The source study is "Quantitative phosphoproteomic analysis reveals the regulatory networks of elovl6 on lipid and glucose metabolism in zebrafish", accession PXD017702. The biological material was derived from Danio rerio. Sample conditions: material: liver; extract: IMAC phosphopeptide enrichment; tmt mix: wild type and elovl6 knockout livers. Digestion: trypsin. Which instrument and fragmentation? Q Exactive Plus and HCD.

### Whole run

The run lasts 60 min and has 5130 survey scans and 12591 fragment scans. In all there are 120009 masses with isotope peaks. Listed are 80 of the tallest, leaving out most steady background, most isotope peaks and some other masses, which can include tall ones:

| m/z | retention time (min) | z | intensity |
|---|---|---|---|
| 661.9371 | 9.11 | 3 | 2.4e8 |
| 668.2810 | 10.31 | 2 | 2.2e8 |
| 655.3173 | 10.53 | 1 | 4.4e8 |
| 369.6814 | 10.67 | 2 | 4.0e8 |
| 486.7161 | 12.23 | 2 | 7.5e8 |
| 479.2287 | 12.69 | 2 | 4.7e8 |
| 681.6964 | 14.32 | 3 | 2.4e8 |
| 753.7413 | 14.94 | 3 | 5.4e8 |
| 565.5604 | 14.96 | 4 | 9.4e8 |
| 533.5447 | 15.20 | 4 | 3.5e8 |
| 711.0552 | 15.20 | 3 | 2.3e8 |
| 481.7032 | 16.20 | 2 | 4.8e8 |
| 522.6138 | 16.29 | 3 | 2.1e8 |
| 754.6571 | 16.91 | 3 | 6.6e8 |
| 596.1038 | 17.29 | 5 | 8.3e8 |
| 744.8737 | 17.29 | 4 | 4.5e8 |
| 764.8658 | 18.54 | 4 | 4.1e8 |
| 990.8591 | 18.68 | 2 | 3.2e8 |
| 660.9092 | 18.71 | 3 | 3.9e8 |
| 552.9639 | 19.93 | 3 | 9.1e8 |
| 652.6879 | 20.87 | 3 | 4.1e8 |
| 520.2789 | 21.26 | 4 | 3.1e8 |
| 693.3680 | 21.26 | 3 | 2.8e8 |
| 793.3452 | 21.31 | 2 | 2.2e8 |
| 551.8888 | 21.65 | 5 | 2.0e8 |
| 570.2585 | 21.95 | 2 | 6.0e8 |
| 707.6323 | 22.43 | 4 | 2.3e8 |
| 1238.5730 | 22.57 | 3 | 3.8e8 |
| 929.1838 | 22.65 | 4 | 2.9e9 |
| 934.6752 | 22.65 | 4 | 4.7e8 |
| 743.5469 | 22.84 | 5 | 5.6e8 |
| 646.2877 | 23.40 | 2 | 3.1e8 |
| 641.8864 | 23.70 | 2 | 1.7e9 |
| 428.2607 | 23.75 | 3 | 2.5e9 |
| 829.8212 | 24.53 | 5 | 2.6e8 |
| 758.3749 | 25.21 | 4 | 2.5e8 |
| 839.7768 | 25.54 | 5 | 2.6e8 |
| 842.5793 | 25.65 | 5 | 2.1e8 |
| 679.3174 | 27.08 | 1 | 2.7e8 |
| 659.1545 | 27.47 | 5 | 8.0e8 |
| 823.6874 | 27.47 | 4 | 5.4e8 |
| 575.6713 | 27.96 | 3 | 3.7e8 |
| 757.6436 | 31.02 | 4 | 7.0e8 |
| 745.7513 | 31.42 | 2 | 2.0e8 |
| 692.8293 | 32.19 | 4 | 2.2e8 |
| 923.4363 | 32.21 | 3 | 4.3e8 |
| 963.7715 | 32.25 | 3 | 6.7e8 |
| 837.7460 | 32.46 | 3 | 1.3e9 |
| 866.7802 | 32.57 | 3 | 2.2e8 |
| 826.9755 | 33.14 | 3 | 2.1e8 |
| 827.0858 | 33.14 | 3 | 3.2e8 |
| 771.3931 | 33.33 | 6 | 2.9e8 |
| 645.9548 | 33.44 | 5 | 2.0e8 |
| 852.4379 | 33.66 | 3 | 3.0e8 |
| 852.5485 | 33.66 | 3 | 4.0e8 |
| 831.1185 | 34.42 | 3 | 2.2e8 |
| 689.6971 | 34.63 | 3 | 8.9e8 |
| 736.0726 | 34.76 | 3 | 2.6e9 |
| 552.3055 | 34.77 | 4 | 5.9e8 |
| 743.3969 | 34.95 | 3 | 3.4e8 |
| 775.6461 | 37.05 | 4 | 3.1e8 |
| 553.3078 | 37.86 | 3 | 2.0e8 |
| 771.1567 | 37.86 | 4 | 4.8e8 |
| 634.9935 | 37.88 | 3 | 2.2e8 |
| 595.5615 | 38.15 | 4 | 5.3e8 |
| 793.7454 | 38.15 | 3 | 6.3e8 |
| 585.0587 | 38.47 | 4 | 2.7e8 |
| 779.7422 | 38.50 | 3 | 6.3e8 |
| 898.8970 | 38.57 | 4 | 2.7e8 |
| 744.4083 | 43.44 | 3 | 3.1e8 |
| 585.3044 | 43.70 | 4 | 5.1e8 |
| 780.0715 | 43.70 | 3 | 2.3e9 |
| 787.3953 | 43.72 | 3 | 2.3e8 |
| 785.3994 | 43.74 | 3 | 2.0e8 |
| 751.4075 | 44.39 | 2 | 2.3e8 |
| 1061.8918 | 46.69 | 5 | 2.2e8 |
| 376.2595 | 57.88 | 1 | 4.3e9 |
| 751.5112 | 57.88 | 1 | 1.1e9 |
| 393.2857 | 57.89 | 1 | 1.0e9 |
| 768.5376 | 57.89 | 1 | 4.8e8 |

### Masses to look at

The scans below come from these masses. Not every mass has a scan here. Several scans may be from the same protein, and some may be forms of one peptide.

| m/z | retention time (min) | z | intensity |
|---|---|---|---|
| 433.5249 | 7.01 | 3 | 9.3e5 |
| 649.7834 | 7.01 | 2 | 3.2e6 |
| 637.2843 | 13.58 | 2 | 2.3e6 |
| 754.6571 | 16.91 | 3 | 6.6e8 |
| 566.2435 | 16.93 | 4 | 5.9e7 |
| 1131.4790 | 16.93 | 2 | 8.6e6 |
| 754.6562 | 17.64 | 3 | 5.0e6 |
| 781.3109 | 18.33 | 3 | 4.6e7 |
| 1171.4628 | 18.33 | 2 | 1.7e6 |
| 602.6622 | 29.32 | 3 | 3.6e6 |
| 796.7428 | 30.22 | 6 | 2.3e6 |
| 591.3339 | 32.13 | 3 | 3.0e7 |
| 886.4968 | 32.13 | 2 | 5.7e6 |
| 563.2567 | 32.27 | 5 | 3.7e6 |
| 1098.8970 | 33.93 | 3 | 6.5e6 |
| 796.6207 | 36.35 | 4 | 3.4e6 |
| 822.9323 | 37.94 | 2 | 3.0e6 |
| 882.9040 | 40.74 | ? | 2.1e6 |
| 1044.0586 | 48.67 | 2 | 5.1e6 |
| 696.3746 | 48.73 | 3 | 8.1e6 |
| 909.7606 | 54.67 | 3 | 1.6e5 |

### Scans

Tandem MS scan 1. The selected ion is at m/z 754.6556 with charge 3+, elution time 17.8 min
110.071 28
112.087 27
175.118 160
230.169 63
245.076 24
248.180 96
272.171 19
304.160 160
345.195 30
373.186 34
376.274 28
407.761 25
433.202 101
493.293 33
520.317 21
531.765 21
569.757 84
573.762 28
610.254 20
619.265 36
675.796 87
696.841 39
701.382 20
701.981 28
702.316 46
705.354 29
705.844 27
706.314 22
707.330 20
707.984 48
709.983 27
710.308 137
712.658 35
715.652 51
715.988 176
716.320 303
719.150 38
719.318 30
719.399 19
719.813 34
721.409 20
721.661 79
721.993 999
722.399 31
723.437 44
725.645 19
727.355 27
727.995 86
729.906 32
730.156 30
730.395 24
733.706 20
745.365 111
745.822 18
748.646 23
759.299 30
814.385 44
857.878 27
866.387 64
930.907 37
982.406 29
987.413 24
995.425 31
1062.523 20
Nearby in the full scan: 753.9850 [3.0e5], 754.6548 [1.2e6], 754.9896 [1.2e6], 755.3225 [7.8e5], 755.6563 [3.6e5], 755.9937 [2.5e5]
Putative peptide: [+229.1629]-DREDS[+79.9663]PDRFSEADEER
Confidence: 99%
Alternatives: none
From: Clathrin interactor 1a (clint1a, Q6DRL7)
Ion assignments: 112.087 = R-NH3 immonium, 175.118 = y1, 230.169 = intact tag, 245.076 = ED internal, 304.160 = y2, 345.195 = b1, 373.186 = b4 2+, 433.202 = y3, 569.757 = y9 2+, 619.265 = y5, 675.796 = y11 2+, 710.308 = y12-H3PO4 2+, 721.993 = precursor-H3PO4 3+, 727.355 = b4-H2O, 745.365 = b4, 748.646 = precursor-H2O 3+, 759.299 = y12 2+, 814.385 = b5-H3PO4, 866.387 = b13-H3PO4 2+, 930.907 = b14-H3PO4 2+, 982.406 = y8, 995.425 = b15-H3PO4 2+

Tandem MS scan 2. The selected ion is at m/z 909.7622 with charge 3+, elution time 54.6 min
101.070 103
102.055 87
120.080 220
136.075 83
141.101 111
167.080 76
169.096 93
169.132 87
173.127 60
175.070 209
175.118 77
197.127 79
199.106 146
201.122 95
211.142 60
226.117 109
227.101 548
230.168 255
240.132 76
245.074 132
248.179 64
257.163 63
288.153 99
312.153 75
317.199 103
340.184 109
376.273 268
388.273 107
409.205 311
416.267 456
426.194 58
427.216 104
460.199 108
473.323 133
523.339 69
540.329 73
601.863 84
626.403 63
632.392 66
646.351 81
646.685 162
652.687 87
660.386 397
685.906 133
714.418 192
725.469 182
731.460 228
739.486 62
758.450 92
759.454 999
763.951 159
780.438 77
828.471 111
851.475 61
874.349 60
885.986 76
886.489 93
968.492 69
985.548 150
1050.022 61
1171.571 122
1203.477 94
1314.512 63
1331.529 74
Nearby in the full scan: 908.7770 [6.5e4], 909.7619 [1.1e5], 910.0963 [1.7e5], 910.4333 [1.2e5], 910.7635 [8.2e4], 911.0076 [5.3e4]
Putative peptide: no peptide assigned

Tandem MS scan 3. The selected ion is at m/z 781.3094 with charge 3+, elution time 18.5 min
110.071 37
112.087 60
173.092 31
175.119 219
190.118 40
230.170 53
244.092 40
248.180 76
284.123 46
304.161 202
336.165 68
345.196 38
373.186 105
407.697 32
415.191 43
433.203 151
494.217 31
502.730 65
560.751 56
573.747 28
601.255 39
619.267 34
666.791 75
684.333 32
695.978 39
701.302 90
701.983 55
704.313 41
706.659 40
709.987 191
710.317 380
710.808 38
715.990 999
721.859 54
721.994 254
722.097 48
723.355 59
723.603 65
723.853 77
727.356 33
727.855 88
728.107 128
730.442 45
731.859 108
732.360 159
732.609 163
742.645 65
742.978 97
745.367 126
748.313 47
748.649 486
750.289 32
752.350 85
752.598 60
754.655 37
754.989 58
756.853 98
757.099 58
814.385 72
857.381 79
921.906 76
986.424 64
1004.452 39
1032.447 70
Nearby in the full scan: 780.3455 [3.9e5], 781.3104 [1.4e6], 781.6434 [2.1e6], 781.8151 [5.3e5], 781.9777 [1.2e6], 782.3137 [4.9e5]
Compared with scan 1, the neutral mass is about 79.96 Da heavier. The peaks in common include that scan's b1, b4, b4 2+, y1, y2, y3 and y5.
Putative peptide: [+229.1629]-DREDS[+79.9663]PDRFS[+79.9663]EADEER
Confidence: 99%
Alternatives: none
From: Clathrin interactor 1a (clint1a, Q6DRL7)
Ion assignments: 112.087 = R-NH3 immonium, 175.119 = y1, 230.170 = intact tag, 304.161 = y2, 345.196 = b1, 373.186 = b4 2+, 407.697 = b5-H3PO4 2+, 415.191 = y3-H2O, 433.203 = y3, 560.751 = y9-H3PO4 2+, 601.255 = y5-H2O, 619.267 = y5, 666.791 = y11-H3PO4 2+, 727.356 = b4-H2O, 745.367 = b4, 748.313 = y6, 748.649 = precursor-H3PO4 3+, 750.289 = y12-H3PO4 2+, 814.385 = b5-H3PO4

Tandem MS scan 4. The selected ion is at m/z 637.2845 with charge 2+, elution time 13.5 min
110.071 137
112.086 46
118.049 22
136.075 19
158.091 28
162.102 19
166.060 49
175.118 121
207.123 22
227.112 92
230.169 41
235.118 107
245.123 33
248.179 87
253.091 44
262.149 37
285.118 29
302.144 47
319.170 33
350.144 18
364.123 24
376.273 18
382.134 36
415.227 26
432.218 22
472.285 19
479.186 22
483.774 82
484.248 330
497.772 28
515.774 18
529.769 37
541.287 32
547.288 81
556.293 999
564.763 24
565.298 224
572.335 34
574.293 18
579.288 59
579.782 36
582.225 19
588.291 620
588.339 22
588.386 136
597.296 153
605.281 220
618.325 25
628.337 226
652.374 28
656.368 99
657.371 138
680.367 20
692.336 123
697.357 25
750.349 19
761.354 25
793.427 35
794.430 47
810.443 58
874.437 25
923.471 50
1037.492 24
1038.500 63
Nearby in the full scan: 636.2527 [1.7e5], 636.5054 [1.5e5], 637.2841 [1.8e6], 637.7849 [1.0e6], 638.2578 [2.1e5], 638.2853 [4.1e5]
Putative peptide: no confident match

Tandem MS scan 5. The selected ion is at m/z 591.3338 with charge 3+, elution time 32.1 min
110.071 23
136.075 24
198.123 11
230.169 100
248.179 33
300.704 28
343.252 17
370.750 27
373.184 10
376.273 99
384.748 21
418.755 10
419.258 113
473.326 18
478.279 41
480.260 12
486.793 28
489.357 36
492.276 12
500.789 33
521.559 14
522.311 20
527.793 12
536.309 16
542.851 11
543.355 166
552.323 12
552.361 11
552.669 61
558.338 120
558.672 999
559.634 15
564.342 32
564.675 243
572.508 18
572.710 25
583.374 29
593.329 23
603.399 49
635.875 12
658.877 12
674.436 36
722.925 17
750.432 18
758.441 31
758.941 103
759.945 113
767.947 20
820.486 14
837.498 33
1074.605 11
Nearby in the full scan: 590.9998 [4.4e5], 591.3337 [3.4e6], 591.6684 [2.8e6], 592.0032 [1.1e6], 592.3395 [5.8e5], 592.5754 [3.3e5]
Putative peptide: [+229.1629]-LTRPAS[+79.9663]YANIK[+229.1629]
Confidence: 99%
Alternatives: none
From: Glyceraldehyde-3-phosphate dehydrogenase 2 (gapdh-2, Q5MJ86)
Ion assignments: 136.075 = Y immonium, 230.169 = intact tag, 300.704 = b3 2+, 343.252 = b1, 376.273 = y1, 384.748 = b5 2+, 489.357 = y2, 500.789 = b7-H3PO4 2+, 536.309 = b8-H3PO4 2+, 558.672 = precursor-H3PO4 3+, 583.374 = b3-NH3, 593.329 = b9-H3PO4 2+, 603.399 = y3, 674.436 = y4, 837.498 = y5, 1074.605 = y8-H3PO4

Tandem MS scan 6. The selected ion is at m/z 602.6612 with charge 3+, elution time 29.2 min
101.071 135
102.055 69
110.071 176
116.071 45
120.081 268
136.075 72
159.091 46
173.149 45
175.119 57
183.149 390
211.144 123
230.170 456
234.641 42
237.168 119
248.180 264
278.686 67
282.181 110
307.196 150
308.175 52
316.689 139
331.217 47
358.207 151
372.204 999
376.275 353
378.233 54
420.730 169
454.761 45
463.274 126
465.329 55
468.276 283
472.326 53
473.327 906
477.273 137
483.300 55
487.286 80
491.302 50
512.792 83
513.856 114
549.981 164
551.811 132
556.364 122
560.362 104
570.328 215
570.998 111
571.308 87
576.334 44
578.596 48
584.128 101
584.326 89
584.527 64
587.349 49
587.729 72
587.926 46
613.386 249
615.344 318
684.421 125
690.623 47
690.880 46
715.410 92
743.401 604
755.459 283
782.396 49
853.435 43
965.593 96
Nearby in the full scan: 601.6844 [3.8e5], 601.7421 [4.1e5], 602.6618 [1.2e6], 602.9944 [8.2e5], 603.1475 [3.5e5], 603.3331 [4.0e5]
Putative peptide: [+229.1629]-THFQPIAAGT[+79.9663]PK[+229.1629]
Confidence: 99%
Alternatives: none
From: ARVCF delta catenin family member b isoform X1 (arvcfb, A0A8M3B2J5)
Ion assignments: 101.071 = Q immonium, 110.071 = H immonium, 120.081 = F immonium, 183.149 = PI-CO internal, 211.144 = PI internal, 230.170 = intact tag, 234.641 = b2 2+, 237.168 = y2 2+, 278.686 = y3-H3PO4 2+, 282.181 = PIA internal, 307.196 = y4-H3PO4 2+, 308.175 = b3 2+, 331.217 = b1, 372.204 = b4 2+, 376.275 = y1, 378.233 = y6-H3PO4 2+, 420.730 = b5 2+, 468.276 = b2, 473.327 = y2, 477.273 = b6 2+, 483.300 = y8-H3PO4 2+, 512.792 = b7 2+, 556.364 = y3-H3PO4, 587.349 = a3, 613.386 = y4-H3PO4, 615.344 = b3, 684.421 = y5-H3PO4, 715.410 = a4, 743.401 = b4, 755.459 = y6-H3PO4, 782.396 = y5, 853.435 = y6, 965.593 = y8-H3PO4

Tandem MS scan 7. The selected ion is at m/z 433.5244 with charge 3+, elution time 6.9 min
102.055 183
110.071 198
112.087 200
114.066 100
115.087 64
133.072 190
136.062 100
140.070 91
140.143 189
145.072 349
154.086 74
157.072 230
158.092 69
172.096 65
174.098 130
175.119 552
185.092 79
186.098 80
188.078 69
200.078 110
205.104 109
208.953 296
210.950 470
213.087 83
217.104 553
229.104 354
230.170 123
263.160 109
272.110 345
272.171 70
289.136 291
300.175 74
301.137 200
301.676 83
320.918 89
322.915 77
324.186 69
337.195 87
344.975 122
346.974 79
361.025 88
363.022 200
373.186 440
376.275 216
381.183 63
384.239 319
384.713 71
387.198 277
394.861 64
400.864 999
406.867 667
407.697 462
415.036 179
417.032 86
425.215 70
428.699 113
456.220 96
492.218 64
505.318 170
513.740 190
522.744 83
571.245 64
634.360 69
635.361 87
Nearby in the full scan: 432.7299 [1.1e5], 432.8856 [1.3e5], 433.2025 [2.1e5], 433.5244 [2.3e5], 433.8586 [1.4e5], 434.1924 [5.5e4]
Putative peptide: [+229.1629]-DREDS[+79.9663]PDR
Confidence: 90%
Alternatives: none
From: Clathrin interactor 1a (clint1a, Q6DRL7)
Ion assignments: 102.055 = E immonium, 112.087 = R-NH3 immonium, 158.092 = y1-NH3, 175.119 = y1, 230.170 = intact tag, 373.186 = b4 2+, 387.198 = y3, 400.864 = precursor-H3PO4 3+, 407.697 = b5-H3PO4 2+, 428.699 = y7-H3PO4 2+, 456.220 = y4-H3PO4, 513.740 = b7-H3PO4 2+, 571.245 = y5-H3PO4

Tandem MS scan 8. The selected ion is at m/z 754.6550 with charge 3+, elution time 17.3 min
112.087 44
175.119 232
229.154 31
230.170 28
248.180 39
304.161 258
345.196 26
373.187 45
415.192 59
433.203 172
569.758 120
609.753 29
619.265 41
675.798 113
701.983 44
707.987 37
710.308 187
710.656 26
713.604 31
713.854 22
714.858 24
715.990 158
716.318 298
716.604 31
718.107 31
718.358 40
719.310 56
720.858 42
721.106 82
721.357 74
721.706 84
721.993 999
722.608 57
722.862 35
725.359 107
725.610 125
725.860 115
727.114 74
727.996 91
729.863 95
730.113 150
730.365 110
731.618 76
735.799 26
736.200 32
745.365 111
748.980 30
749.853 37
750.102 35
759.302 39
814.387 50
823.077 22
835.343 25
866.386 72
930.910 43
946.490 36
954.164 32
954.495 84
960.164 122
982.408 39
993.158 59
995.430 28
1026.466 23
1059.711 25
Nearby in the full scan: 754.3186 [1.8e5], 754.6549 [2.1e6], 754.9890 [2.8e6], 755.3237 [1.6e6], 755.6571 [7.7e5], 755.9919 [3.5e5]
Same precursor as scan 1. Recurring here: that scan's y1, y2, y3, y5, y8, y9 2+, y11 2+ and y12 2+.
Putative peptide: [+229.1629]-DREDS[+79.9663]PDRFSEADEER
Confidence: 99%
Alternatives: none
From: Clathrin interactor 1a (clint1a, Q6DRL7)
Ion assignments: 112.087 = R-NH3 immonium, 175.119 = y1, 230.170 = intact tag, 304.161 = y2, 345.196 = b1, 373.187 = b4 2+, 415.192 = y3-H2O, 433.203 = y3, 569.758 = y9 2+, 619.265 = y5, 675.798 = y11 2+, 710.308 = y12-H3PO4 2+, 721.993 = precursor-H3PO4 3+, 745.365 = b4, 748.980 = precursor-NH3 3+, 759.302 = y12 2+, 814.387 = b5-H3PO4, 835.343 = y7, 866.386 = b13-H3PO4 2+, 930.910 = b14-H3PO4 2+, 982.408 = y8, 995.430 = b15-H3PO4 2+, 1026.466 = b7-H3PO4

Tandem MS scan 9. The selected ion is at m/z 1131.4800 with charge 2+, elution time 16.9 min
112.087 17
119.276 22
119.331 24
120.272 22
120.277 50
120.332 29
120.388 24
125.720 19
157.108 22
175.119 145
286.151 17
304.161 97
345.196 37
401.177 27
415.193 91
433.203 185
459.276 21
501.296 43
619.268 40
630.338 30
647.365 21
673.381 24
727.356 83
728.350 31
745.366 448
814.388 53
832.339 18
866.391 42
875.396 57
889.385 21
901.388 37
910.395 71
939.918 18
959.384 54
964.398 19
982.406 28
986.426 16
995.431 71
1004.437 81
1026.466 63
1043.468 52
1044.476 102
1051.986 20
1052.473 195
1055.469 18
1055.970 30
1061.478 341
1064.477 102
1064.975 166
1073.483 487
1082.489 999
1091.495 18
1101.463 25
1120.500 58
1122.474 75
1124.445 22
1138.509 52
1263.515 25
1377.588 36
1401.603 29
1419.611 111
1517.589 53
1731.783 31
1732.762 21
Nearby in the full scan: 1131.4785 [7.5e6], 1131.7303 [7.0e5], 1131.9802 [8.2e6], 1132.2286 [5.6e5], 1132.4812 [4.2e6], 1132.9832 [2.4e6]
Same neutral mass as scan 1, at another charge. The peaks in common include scan 1's b1, b4, y1, y2, y3, y5 and y8.
Putative peptide: [+229.1629]-DREDS[+79.9663]PDRFSEADEER
Confidence: 99%
Alternatives: none
From: Clathrin interactor 1a (clint1a, Q6DRL7)
Ion assignments: 112.087 = R-NH3 immonium, 157.108 = y1-H2O, 175.119 = y1, 286.151 = y2-H2O, 304.161 = y2, 345.196 = b1, 401.177 = RED internal, 415.193 = y3-H2O, 433.203 = y3, 501.296 = b2, 619.268 = y5, 630.338 = b3, 727.356 = b4-H2O, 745.366 = b4, 814.388 = b5-H3PO4, 832.339 = y14-H3PO4 2+, 866.391 = b13-H3PO4 2+, 910.395 = y15-H3PO4 2+, 959.384 = y15 2+, 964.398 = y8-H2O, 982.406 = y8, 995.431 = b15-H3PO4 2+, 1026.466 = b7-H3PO4, 1082.489 = precursor-H3PO4 2+, 1120.500 = y9-H2O, 1122.474 = precursor-H2O 2+, 1124.445 = b7, 1138.509 = y9, 1263.515 = b8-NH3, 1419.611 = y12-H3PO4, 1517.589 = y12, 1731.783 = b13-H3PO4

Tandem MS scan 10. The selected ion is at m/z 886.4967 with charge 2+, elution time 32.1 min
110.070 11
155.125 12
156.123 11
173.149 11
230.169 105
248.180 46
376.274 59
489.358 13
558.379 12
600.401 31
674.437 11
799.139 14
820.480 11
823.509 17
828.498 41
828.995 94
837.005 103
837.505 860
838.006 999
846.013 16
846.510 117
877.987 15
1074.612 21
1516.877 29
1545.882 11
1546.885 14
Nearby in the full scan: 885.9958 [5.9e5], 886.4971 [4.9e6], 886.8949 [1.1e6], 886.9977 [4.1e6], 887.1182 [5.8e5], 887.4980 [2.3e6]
Same neutral mass as scan 5, in a different charge state and at about the same time. Recurring here: scan 5's y1, y2, y4 and y5.
Putative peptide: [+229.1629]-LTRPAS[+79.9663]YANIK[+229.1629]
Confidence: 98%
Alternatives: none
From: Glyceraldehyde-3-phosphate dehydrogenase 2 (gapdh-2, Q5MJ86)
Ion assignments: 230.169 = intact tag, 376.274 = y1, 489.358 = y2, 600.401 = b3, 674.437 = y4, 820.480 = y5-NH3, 837.505 = y5, 877.987 = precursor-NH3 2+, 1074.612 = y8-H3PO4

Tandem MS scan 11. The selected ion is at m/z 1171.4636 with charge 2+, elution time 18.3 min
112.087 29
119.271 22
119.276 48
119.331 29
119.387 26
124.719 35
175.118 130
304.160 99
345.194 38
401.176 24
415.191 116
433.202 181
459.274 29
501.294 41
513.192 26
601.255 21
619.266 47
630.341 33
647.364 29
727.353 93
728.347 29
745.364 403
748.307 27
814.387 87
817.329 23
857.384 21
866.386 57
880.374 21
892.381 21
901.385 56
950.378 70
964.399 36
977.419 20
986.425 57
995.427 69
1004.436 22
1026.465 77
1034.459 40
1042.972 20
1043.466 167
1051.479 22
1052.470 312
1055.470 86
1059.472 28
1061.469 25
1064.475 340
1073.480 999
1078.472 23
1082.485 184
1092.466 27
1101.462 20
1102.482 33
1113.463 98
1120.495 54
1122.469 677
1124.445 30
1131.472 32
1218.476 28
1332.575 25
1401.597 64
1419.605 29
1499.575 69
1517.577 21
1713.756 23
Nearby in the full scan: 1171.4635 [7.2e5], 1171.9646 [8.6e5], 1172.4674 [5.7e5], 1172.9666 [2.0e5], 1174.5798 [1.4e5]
The same neutral mass as scan 3, at another charge and at about the same time. Recurring here: scan 3's b1, b4, y1, y2, y3, y5 and y6.
Putative peptide: [+229.1629]-DREDS[+79.9663]PDRFS[+79.9663]EADEER
Confidence: 99%
Alternatives: none
From: Clathrin interactor 1a (clint1a, Q6DRL7)
Ion assignments: 112.087 = R-NH3 immonium, 175.118 = y1, 304.160 = y2, 345.194 = b1, 401.176 = RED internal, 415.191 = y3-H2O, 433.202 = y3, 501.294 = b2, 601.255 = y5-H2O, 619.266 = y5, 630.341 = b3, 727.353 = b4-H2O, 745.364 = b4, 748.307 = y6, 814.387 = b5-H3PO4, 817.329 = y7-H3PO4, 950.378 = y15-H3PO4 2+, 964.399 = y8-H3PO4, 1026.465 = b7-H3PO4, 1120.495 = y9-H3PO4, 1122.469 = precursor-H3PO4 2+, 1124.445 = b7, 1218.476 = y9, 1332.575 = y11-H3PO4, 1499.575 = y12-H3PO4

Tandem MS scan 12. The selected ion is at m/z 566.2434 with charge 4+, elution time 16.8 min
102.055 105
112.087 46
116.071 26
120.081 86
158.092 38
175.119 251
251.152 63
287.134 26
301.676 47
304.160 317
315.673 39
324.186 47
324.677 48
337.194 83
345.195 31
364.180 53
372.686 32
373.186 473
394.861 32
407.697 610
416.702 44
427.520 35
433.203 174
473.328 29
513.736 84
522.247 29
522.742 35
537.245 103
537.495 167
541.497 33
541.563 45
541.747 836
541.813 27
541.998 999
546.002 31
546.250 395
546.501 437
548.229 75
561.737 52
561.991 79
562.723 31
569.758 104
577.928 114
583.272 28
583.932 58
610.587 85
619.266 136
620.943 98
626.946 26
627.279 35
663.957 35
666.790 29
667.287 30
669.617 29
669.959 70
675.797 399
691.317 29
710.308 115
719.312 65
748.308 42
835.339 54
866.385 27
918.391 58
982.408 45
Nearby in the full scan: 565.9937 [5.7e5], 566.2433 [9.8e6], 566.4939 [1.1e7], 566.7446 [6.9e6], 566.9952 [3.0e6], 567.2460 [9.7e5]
Same neutral mass as scan 1, at another charge. The peaks in common include scan 1's b4 2+, y1, y2, y3, y5, y8, y9 2+ and y11 2+.
Putative peptide: [+229.1629]-DREDS[+79.9663]PDRFSEADEER
Confidence: 99%
Alternatives: none
From: Clathrin interactor 1a (clint1a, Q6DRL7)
Ion assignments: 102.055 = E immonium, 112.087 = R-NH3 immonium, 120.081 = F immonium, 158.092 = y1-NH3, 175.119 = y1, 251.152 = b2 2+, 287.134 = y2-NH3, 304.160 = y2, 315.673 = b3 2+, 345.195 = b1, 364.180 = b4-H2O 2+, 373.186 = b4 2+, 407.697 = b5-H3PO4 2+, 427.520 = b8 3+, 433.203 = y3, 513.736 = b7-H3PO4 2+, 541.747 = precursor-H3PO4 4+, 541.998 = precursor-H3PO4 4+ M+1, 548.229 = y4, 561.737 = precursor-H2O 4+, 561.991 = precursor-H2O 4+ M+1, 562.723 = b7 2+, 569.758 = y9 2+, 610.587 = b13 3+, 619.266 = y5, 666.790 = y11-H2O 2+, 667.287 = y11-NH3 2+, 675.797 = y11 2+, 710.308 = y12-H3PO4 2+, 748.308 = y6, 835.339 = y7, 866.385 = b13-H3PO4 2+, 982.408 = y8

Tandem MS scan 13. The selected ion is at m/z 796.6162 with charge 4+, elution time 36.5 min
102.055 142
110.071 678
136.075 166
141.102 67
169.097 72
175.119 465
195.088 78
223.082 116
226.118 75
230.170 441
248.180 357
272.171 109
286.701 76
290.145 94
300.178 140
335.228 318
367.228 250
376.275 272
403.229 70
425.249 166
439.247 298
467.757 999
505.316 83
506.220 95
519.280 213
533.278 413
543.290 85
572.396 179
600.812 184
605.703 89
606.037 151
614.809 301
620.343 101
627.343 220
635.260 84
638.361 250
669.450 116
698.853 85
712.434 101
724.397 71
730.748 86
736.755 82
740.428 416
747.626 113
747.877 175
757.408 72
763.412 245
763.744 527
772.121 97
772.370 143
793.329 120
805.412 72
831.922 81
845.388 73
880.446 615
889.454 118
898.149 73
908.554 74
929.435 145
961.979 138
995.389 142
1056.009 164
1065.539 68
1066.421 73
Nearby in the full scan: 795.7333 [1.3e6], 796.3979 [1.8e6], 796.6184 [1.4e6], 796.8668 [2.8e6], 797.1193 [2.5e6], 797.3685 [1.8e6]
Putative peptide: [+229.1629]-HPYIHGMYPAPLAQPERGS[+79.9663]MAS[+79.9663]LDR
Confidence: 99%
Alternatives: none
From: ARVCF delta catenin family member b isoform X1 (arvcfb, A0A8M3B2J5)
Ion assignments: 102.055 = E immonium, 110.071 = H immonium, 136.075 = Y immonium, 141.102 = PA-CO internal, 169.097 = PA internal, 175.119 = y1, 195.088 = HG internal, 226.118 = QP internal, 230.170 = intact tag, 290.145 = y2, 367.228 = b1, 403.229 = y3, 439.247 = b5 2+, 467.757 = b6 2+, 533.278 = b7 2+, 543.290 = y5-H3PO4, 614.809 = b8 2+, 627.343 = b3, 698.853 = b10 2+, 712.434 = a4, 740.428 = b4, 772.121 = precursor-H3PO4 4+, 772.370 = precursor-H3PO4 4+ M+1, 845.388 = y15-H3PO4 2+, 929.435 = y17-H3PO4 2+, 1065.539 = b7

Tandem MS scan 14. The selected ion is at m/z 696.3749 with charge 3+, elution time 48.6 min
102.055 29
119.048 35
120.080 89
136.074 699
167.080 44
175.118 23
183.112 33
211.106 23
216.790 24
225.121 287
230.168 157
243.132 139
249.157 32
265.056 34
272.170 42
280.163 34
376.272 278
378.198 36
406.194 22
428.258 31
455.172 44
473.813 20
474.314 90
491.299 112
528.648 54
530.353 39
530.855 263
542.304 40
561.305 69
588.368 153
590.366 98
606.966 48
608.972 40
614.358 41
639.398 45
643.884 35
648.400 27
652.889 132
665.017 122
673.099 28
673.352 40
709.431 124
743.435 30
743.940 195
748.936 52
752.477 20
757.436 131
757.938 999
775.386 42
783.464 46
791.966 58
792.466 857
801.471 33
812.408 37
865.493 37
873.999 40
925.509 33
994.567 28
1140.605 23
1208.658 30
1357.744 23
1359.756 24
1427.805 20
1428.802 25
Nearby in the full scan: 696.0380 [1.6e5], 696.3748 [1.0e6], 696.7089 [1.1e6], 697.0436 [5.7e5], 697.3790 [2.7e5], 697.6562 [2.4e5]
Putative peptide: [+42.0106]-SLYPS[+79.9663]LEDLK[+229.1629]VDK[+229.1629]
Confidence: 99%
Alternatives: none
From: Sdcbp protein (sdcbp2, Q803J6)
Ion assignments: 102.055 = a1, 136.074 = Y immonium, 225.121 = b2-H2O, 230.168 = intact tag, 243.132 = b2, 265.056 = PS[+79.9663] internal, 376.272 = y1, 378.198 = a3, 406.194 = b3, 474.314 = y4 2+, 491.299 = y2, 530.855 = y5 2+, 561.305 = y10 3+, 588.368 = y6 2+, 590.366 = y3, 643.884 = y7-H2O 2+, 652.889 = y7 2+, 709.431 = y8 2+, 743.940 = y9-H3PO4 2+, 792.466 = y10-H3PO4 2+, 873.999 = y11-H3PO4 2+

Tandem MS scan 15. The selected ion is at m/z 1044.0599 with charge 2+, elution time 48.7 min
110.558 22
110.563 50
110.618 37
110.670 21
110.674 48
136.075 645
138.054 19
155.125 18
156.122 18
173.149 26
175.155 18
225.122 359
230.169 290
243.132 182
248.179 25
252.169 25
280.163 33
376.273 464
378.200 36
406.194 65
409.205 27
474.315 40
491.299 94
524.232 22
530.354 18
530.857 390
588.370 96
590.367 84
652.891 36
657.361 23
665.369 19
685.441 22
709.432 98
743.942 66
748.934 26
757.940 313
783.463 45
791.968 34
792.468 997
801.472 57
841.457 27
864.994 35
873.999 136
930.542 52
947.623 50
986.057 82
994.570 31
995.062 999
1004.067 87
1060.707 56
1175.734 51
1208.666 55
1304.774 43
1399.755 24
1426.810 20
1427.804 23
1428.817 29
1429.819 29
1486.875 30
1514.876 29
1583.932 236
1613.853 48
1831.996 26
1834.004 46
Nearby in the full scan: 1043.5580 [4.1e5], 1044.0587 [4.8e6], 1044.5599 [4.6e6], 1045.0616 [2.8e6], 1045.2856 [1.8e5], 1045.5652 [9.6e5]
The same neutral mass as scan 14, in a different charge state and at about the same time. Recurring here: that scan's b2, b3, y1, y2, y3, y6 2+, y7 2+ and y8 2+.
Putative peptide: [+42.0106]-SLYPS[+79.9663]LEDLK[+229.1629]VDK[+229.1629]
Confidence: 99%
Alternatives: none
From: Sdcbp protein (sdcbp2, Q803J6)
Ion assignments: 136.075 = Y immonium, 225.122 = b2-H2O, 230.169 = intact tag, 243.132 = b2, 376.273 = y1, 378.200 = a3, 406.194 = b3, 491.299 = y2, 588.370 = y6 2+, 590.367 = y3, 652.891 = y7 2+, 685.441 = DLK[+229.1629]V internal, 709.432 = y8 2+, 743.942 = y9-H3PO4 2+, 792.468 = y10-H3PO4 2+, 841.457 = y10 2+, 873.999 = y11-H3PO4 2+, 930.542 = y12-H3PO4 2+, 947.623 = y4, 995.062 = precursor-H3PO4 2+, 1060.707 = y5, 1175.734 = y6, 1304.774 = y7, 1399.755 = b10-H3PO4, 1486.875 = y9-H3PO4, 1583.932 = y10-H3PO4, 1613.853 = b12-H3PO4

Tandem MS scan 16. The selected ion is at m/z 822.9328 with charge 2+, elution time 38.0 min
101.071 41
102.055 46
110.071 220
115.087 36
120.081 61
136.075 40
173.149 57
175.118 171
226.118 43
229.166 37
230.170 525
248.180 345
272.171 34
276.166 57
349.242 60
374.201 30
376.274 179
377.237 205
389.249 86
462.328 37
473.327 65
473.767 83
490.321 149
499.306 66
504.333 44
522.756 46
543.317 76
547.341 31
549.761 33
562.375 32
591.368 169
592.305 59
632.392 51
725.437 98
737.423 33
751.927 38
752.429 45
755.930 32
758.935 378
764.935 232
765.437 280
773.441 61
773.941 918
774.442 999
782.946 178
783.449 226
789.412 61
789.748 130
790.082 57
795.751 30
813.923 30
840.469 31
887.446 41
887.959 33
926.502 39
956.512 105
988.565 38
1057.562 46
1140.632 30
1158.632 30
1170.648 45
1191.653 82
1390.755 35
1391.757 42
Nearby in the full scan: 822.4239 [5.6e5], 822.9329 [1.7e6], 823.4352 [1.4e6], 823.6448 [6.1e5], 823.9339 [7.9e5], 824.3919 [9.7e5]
Putative peptide: [+229.1629]-FITPQATS[+79.9663]TLTR
Confidence: 60%
Alternatives: [+229.1629]-FITPQATST[+79.9663]LTR, 35%
These differ only in where the modification sits.
From: ARVCF delta catenin family member b isoform X1 (arvcfb, A0A8M3B2J5)
Ion assignments, taking the likeliest candidate: 101.071 = Q immonium, 120.081 = F immonium, 175.118 = y1, 230.170 = intact tag, 276.166 = y2, 349.242 = a1, 377.237 = b1, 389.249 = y3, 462.328 = a2, 490.321 = b2, 591.368 = b3, 773.941 = precursor-H3PO4 2+, 774.442 = precursor-H3PO4 2+ M+1, 813.923 = precursor-H2O 2+, 956.512 = y9-H3PO4, 988.565 = b7, 1057.562 = y10-H3PO4, 1158.632 = b9-H3PO4, 1170.648 = y11-H3PO4

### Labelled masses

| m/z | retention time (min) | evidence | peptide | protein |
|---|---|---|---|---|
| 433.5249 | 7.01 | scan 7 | [+229.1629]-DREDS[+79.9663]PDR | clint1a |
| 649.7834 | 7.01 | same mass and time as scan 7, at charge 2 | [+229.1629]-DREDS[+79.9663]PDR | clint1a |
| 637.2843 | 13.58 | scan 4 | unassigned | - |
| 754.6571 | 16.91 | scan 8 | [+229.1629]-DREDS[+79.9663]PDRFSEADEER | clint1a |
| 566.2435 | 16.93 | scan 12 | [+229.1629]-DREDS[+79.9663]PDRFSEADEER | clint1a |
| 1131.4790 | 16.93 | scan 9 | [+229.1629]-DREDS[+79.9663]PDRFSEADEER | clint1a |
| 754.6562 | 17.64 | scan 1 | [+229.1629]-DREDS[+79.9663]PDRFSEADEER | clint1a |
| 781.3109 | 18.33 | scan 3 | [+229.1629]-DREDS[+79.9663]PDRFS[+79.9663]EADEER | clint1a |
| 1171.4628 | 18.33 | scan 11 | [+229.1629]-DREDS[+79.9663]PDRFS[+79.9663]EADEER | clint1a |
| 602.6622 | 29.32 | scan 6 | [+229.1629]-THFQPIAAGT[+79.9663]PK[+229.1629] | arvcfb |
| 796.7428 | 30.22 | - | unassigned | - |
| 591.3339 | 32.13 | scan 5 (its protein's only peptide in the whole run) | [+229.1629]-LTRPAS[+79.9663]YANIK[+229.1629] | gapdh-2 (rests on one peptide) |
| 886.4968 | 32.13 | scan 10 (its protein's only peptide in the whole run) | [+229.1629]-LTRPAS[+79.9663]YANIK[+229.1629] | gapdh-2 (rests on one peptide) |
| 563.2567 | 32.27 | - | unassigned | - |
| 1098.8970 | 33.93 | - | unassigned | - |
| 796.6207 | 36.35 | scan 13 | [+229.1629]-HPYIHGMYPAPLAQPERGS[+79.9663]MAS[+79.9663]LDR | arvcfb |
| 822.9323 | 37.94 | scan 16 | [+229.1629]-FITPQATS[+79.9663]TLTR (site uncertain) | arvcfb |
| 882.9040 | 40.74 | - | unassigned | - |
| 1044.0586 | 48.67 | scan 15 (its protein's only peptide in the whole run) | [+42.0106]-SLYPS[+79.9663]LEDLK[+229.1629]VDK[+229.1629] | sdcbp2 (rests on one peptide) |
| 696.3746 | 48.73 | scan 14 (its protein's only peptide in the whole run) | [+42.0106]-SLYPS[+79.9663]LEDLK[+229.1629]VDK[+229.1629] | sdcbp2 (rests on one peptide) |
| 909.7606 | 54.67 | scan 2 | unassigned | - |

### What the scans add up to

- Scans 1, 3, 7, 8, 9, 11 and 12: 2 peptides of Clathrin interactor 1a (clint1a, Q6DRL7). These scans cover residues 225-240 of its 633 residues.
- Scans 6, 13 and 16: 3 peptides of ARVCF delta catenin family member b isoform X1 (arvcfb, A0A8M3B2J5). These scans cover residues 220-231, 392-416 and 924-935 of its 1038 residues.